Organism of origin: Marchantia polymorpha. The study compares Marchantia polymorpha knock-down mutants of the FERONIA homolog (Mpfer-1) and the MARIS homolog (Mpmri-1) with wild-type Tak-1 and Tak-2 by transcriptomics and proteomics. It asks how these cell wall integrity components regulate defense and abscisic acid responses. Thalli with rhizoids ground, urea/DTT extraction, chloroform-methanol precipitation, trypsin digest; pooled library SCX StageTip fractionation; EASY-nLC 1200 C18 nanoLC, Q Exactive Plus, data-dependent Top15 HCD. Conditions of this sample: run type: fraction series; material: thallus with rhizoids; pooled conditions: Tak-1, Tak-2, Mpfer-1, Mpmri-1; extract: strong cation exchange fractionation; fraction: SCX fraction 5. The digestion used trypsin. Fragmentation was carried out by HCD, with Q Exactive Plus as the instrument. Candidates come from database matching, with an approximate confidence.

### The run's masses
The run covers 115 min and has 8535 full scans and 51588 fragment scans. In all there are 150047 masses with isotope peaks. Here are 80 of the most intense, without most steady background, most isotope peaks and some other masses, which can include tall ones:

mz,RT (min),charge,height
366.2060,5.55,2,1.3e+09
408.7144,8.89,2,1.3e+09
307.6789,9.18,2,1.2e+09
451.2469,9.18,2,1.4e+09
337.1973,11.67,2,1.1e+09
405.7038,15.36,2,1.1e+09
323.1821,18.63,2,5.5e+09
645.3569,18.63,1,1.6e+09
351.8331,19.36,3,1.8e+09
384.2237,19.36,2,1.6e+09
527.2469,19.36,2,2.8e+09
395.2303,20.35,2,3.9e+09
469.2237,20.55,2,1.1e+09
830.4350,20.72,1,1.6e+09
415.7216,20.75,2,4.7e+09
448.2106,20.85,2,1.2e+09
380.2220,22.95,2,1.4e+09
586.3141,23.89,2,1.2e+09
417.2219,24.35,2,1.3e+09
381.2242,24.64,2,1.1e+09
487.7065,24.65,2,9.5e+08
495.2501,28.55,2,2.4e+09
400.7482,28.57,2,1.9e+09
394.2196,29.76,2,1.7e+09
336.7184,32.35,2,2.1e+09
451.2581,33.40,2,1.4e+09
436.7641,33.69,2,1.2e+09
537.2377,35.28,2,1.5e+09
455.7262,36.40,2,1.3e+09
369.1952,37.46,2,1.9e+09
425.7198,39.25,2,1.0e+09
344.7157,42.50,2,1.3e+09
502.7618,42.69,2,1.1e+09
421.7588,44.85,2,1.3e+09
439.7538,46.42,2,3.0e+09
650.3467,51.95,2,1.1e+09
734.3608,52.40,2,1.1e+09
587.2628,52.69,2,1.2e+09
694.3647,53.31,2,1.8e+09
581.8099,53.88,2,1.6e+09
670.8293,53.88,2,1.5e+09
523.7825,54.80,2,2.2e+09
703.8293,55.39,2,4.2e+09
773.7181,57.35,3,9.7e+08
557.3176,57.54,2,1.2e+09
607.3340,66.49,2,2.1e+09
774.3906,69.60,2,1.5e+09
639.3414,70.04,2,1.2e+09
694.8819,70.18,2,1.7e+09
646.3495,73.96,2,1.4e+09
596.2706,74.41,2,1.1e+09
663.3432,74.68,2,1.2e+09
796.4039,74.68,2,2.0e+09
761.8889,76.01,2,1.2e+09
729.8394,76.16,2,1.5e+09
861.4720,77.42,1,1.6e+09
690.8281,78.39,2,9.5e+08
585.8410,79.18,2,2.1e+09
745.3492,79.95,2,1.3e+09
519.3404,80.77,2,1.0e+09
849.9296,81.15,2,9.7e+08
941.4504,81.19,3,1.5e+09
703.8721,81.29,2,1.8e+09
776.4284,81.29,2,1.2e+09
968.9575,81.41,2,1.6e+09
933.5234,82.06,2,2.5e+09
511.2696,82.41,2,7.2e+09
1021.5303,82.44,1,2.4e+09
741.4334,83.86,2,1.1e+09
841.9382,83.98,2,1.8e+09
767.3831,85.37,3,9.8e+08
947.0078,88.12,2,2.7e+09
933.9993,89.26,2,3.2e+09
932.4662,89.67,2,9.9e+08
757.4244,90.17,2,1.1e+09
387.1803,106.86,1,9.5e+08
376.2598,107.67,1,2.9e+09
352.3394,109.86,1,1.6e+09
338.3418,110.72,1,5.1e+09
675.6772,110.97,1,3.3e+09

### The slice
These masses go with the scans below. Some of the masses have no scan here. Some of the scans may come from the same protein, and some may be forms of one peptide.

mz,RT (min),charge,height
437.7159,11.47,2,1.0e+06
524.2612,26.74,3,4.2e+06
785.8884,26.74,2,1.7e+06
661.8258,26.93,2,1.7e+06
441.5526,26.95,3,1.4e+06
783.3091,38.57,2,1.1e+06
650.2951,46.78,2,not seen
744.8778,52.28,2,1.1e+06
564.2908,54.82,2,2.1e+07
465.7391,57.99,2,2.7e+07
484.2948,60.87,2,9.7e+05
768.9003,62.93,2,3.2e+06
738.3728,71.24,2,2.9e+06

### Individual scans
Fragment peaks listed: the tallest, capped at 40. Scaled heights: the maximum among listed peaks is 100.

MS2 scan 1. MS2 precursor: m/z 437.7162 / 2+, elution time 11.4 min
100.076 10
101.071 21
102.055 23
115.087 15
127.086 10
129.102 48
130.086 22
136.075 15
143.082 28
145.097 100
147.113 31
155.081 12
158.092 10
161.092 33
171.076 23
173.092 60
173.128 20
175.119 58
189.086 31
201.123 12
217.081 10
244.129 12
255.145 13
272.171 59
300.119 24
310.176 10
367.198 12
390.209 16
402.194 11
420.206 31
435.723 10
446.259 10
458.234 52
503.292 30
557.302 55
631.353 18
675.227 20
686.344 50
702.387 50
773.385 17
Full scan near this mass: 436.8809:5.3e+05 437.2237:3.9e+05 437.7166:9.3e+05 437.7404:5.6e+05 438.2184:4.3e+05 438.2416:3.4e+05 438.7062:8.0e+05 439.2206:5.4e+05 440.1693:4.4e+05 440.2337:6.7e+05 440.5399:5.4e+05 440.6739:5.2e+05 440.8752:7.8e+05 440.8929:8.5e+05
Interpreted peaks: y1 (175.12); y2 (272.17); y4 (458.23); y5 (557.30); y6 (686.34); b2 (189.09); y1-NH3 (158.09); y2-NH3 (255.15); b2-H2O (171.08); b3-H2O (300.12); a2 (161.09); E immonium (102.06)
Assignment: TSEVGEPR
Est. probability: 99%
Lower-ranked matches: none
Source protein: THO complex subunit 2 (Mp_1g20320, A0AAF6AS82)

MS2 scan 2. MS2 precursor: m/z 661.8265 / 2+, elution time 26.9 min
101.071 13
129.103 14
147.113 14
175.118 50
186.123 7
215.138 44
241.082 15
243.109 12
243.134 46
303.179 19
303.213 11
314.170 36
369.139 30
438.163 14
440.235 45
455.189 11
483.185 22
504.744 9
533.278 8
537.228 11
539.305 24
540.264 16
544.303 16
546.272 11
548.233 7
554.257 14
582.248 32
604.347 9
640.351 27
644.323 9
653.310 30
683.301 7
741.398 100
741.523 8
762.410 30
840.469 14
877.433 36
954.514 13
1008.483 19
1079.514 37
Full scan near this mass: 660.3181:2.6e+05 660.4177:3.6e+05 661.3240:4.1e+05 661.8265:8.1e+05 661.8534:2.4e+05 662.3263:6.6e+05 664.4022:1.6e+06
Interpreted peaks: y1 (175.12); y2 (303.18); y3 (440.24); y4 (539.31); y5 (640.35); y6 (741.40); y7 (840.47); y8 (954.51); b2 (241.08); b3 (369.14); b4 (483.19); b5 (582.25); b6 (683.30); y9-NH3++ (533.28); a4 (455.19); a5 (554.26); precursor-NH3++ (653.31); internal-QN (243.11); Q immonium (101.07)
Assignment: [-17.0265]-QEQNVTTVHQR
Est. probability: 99%
Lower-ranked matches: none
Source protein: THO complex subunit 2 (Mp_1g20320, A0AAF6AS82)

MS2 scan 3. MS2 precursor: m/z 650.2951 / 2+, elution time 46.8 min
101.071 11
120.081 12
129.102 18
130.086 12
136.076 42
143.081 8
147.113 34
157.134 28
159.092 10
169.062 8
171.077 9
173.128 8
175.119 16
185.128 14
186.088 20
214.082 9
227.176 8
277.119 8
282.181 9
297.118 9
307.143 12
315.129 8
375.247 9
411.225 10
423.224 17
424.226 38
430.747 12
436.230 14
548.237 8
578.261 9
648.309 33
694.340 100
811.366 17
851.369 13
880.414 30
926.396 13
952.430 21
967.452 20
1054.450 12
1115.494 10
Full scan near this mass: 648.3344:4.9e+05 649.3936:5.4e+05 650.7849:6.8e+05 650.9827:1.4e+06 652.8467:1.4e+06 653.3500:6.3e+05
Interpreted peaks: y1 (147.11); y3 (411.23); y6 (694.34); y7 (880.41); y8 (967.45); y1-H2O (129.10); y1-NH3 (130.09); b3-H2O (214.08); b4-H2O (315.13); internal-PADTY (548.24); Y immonium (136.08); W immonium (159.09)
Assignment: GSSTSWPADTYK
Est. probability: 98%
Lower-ranked matches: none
Source protein: THO complex subunit 2 (Mp_1g20320, A0AAF6AS82)

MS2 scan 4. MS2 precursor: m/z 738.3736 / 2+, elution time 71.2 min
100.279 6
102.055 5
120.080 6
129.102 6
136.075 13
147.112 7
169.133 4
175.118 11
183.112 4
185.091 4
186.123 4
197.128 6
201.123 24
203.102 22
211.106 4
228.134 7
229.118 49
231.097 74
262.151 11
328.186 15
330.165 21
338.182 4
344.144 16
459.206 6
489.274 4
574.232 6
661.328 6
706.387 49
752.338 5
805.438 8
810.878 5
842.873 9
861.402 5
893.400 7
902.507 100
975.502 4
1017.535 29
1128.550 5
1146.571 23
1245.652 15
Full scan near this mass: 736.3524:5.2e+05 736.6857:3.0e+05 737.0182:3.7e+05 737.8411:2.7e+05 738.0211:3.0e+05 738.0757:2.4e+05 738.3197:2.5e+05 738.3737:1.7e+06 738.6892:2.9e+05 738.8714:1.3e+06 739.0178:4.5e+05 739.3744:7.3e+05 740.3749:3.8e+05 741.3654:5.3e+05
Interpreted peaks: y1 (175.12); y2 (338.18); y6 (706.39); y8 (902.51); y9 (1017.54); y10 (1146.57); y11 (1245.65); b2 (231.10); b3 (330.17); b4 (459.21); b5 (574.23); b7-H2O (752.34); a2 (203.10); internal-PV-CO (169.13); internal-PV (197.13); internal-EV-CO (201.12); internal-EV-H2O (211.11); internal-EV (229.12); internal-VED (344.14); E immonium (102.06); Y immonium (136.08)
Assignment: TEVEDPVPTGLYR
Est. probability: 99%
Lower-ranked matches: none
Source protein: THO complex subunit 2 (Mp_1g20320, A0AAF6AS82)

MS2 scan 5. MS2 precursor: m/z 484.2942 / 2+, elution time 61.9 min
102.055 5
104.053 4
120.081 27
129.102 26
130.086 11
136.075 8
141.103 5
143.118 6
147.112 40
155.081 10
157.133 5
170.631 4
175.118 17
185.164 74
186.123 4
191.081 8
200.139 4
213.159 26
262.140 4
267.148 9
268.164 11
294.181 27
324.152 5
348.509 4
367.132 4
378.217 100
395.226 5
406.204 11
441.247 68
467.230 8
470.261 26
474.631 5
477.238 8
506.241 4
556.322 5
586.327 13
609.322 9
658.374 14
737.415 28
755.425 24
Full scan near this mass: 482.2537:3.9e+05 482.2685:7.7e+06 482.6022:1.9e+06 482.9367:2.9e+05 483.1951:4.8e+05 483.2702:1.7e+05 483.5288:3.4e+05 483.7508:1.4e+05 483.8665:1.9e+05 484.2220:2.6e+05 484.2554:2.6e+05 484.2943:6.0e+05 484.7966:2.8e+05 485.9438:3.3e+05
Interpreted peaks: -
Assignment: unknown

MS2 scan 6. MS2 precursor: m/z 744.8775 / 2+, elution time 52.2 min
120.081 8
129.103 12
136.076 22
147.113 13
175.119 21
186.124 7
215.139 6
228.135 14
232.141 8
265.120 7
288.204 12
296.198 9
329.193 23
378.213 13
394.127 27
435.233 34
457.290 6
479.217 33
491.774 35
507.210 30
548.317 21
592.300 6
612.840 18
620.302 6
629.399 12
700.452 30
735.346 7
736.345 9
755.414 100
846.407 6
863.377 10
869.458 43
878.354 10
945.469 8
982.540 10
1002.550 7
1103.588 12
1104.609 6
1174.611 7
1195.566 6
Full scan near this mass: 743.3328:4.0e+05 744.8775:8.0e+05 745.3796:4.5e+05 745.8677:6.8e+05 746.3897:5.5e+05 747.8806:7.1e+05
Interpreted peaks: y1 (175.12); y2 (232.14); y3 (329.19); y4 (457.29); y7 (755.41); y7++ (378.21); y8 (869.46); y8++ (435.23); y9 (982.54); y9++ (491.77); y10++ (548.32); y11++ (612.84); b3 (394.13); b4 (507.21); b5 (620.30); a4 (479.22); a5 (592.30); internal-LN (228.14)
Assignment: LC[+47.9847]EILNPSNKPGR
Est. probability: 90%
Lower-ranked matches: none
Source protein: Phospho-2-dehydro-3-deoxyheptonate aldolase (AXG93_4346s1040, A0A176WRX1)

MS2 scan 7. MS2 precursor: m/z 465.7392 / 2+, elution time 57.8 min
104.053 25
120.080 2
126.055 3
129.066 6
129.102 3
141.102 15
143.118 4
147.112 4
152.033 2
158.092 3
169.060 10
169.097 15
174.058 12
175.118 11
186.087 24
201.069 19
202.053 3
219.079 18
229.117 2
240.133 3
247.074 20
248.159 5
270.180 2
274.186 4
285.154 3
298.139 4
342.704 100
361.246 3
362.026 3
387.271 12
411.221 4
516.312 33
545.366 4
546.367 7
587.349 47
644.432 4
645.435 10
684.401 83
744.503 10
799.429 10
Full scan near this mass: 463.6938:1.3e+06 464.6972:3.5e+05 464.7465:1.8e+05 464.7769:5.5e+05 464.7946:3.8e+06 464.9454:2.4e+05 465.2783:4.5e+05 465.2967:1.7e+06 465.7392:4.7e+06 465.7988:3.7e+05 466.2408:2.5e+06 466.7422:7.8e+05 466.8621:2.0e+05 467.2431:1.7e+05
Interpreted peaks: y1 (175.12); y2 (274.19); y3 (387.27); y4 (516.31); y5 (587.35); y6 (684.40); y6++ (342.70); y7 (799.43); b2 (247.07); y1-NH3 (158.09); a2 (219.08); internal-PA-CO (141.10); internal-PA (169.10); internal-PAE (298.14); internal-PAEL (411.22); M immonium (104.05)
Assignment: MDPAELVR
Est. probability: 99%
Lower-ranked matches: none
Source protein: Phospho-2-dehydro-3-deoxyheptonate aldolase (AXG93_4346s1040, A0A176WRX1)
Likely co-fragmented peptide: GQVVALLTK/2 at m/z 464.80, with y1 (147.11); b2 (186.09); y2 (248.16); b3 (285.15); y3 (361.25); y5 (545.37); y6 (644.43)

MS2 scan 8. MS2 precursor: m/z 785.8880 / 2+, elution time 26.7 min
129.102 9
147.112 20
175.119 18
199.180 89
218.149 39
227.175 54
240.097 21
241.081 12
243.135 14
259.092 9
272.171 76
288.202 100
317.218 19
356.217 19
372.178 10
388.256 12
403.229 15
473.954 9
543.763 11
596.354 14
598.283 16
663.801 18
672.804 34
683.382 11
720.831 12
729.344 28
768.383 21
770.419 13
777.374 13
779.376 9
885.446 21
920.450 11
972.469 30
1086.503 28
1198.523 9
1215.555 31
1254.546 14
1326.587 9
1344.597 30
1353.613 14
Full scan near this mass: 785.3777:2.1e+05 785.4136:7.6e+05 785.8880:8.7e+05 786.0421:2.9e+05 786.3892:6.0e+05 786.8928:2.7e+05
Interpreted peaks: y1 (147.11); y2 (218.15); y3 (317.22); y4 (388.26); y6 (596.35); y7 (683.38); y8 (770.42); y9 (885.45); y10 (972.47); y11 (1086.50); y11++ (543.76); y12 (1215.56); y13 (1344.60); y13++ (672.80); y14++ (729.34); b2 (227.18); b3 (356.22); b12 (1254.55); b13 (1353.61); y1-H2O (129.10); y12-NH3 (1198.52); y13-H2O (1326.59); y13-H2O++ (663.80); y14-NH3++ (720.83); a2 (199.18); precursor-NH3++ (777.37); internal-EE-H2O (241.08); internal-LE (243.14); internal-EE (259.09); internal-LEE (372.18)
Assignment: ILEENSDSSHAAVAK
Est. probability: 99%
Lower-ranked matches: none
Source protein: THO complex subunit 2 (Mp_1g20320, A0AAF6AS82)

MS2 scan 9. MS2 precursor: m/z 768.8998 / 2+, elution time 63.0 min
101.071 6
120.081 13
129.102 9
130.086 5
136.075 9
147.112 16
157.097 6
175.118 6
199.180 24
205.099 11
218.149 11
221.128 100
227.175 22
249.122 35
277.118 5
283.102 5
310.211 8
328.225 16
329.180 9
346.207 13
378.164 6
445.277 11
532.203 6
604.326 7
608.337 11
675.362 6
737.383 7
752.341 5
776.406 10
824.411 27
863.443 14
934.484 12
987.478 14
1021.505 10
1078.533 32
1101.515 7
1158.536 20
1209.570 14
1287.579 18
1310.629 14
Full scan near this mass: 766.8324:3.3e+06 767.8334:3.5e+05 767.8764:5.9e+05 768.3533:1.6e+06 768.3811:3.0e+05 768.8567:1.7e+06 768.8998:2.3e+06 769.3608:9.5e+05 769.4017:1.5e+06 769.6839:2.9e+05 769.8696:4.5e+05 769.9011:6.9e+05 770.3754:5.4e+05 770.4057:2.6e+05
Interpreted peaks: y1 (147.11); y5 (604.33); y6 (675.36); y7 (776.41); y8 (863.44); y9 (934.48); y10 (1021.51); y11 (1078.53); y12 (1209.57); y13 (1310.63); b2 (227.18); b3 (328.23); y1-H2O (129.10); y1-NH3 (130.09); b3-H2O (310.21); a2 (199.18); Q immonium (101.07)
Assignment: LLTMGSASTASELQK
Est. probability: 99%
Lower-ranked matches: none
Source protein: THO complex subunit 2 (Mp_1g20320, A0AAF6AS82)
Likely co-fragmented peptide: TFEGNYSEYVQAK/2 at m/z 768.35, with y2 (218.15); b2 (249.12); y3 (346.21); b3 (378.16); y4 (445.28); y5 (608.34); y6 (737.38); y7 (824.41); y8 (987.48); y9 (1101.52); y10 (1158.54); y11 (1287.58)

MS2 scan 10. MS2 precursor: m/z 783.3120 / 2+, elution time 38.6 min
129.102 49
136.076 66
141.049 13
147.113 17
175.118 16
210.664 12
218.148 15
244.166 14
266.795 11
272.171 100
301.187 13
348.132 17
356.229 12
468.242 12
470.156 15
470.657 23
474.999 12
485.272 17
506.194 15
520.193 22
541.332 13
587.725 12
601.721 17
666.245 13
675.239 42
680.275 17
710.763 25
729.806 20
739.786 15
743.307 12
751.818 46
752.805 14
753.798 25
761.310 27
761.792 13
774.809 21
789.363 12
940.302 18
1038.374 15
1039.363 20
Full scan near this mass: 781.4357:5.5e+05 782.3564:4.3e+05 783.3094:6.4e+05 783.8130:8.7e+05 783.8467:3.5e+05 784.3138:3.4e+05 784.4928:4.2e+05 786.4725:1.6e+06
Interpreted peaks: -
Assignment: unassigned

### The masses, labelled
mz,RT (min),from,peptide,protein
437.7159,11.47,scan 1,TSEVGEPR,THO complex subunit 2 (A0AAF6AS82)
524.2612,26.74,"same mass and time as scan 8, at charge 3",ILEENSDSSHAAVAK,THO complex subunit 2 (A0AAF6AS82)
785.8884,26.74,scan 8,ILEENSDSSHAAVAK,THO complex subunit 2 (A0AAF6AS82)
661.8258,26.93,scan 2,[-17.0265]-QEQNVTTVHQR,THO complex subunit 2 (A0AAF6AS82)
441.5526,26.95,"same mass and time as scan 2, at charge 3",[-17.0265]-QEQNVTTVHQR,THO complex subunit 2 (A0AAF6AS82)
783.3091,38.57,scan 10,unlabelled,-
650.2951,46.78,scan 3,GSSTSWPADTYK,THO complex subunit 2 (A0AAF6AS82)
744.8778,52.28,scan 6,LC[+47.9847]EILNPSNKPGR,Phospho-2-dehydro-3-deoxyheptonate aldolase (A0A176WRX1)
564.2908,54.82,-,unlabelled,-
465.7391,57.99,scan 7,MDPAELVR,Phospho-2-dehydro-3-deoxyheptonate aldolase (A0A176WRX1)
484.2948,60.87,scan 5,unlabelled,-
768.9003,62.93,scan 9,LLTMGSASTASELQK,THO complex subunit 2 (A0AAF6AS82)
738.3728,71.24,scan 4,TEVEDPVPTGLYR,THO complex subunit 2 (A0AAF6AS82)

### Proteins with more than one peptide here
- Scans 1, 2, 3, 4, 8 and 9: 6 peptides of THO complex subunit 2 (Mp_1g20320, A0AAF6AS82). These scans cover residues 250-262, 434-448, 867-878, 966-980, 1002-1012 and 1607-1614 of its 1978 residues.
- Scans 6 and 7: 2 peptides of Phospho-2-dehydro-3-deoxyheptonate aldolase (AXG93_4346s1040, A0A176WRX1). These scans cover residues 371-391 of its 538 residues.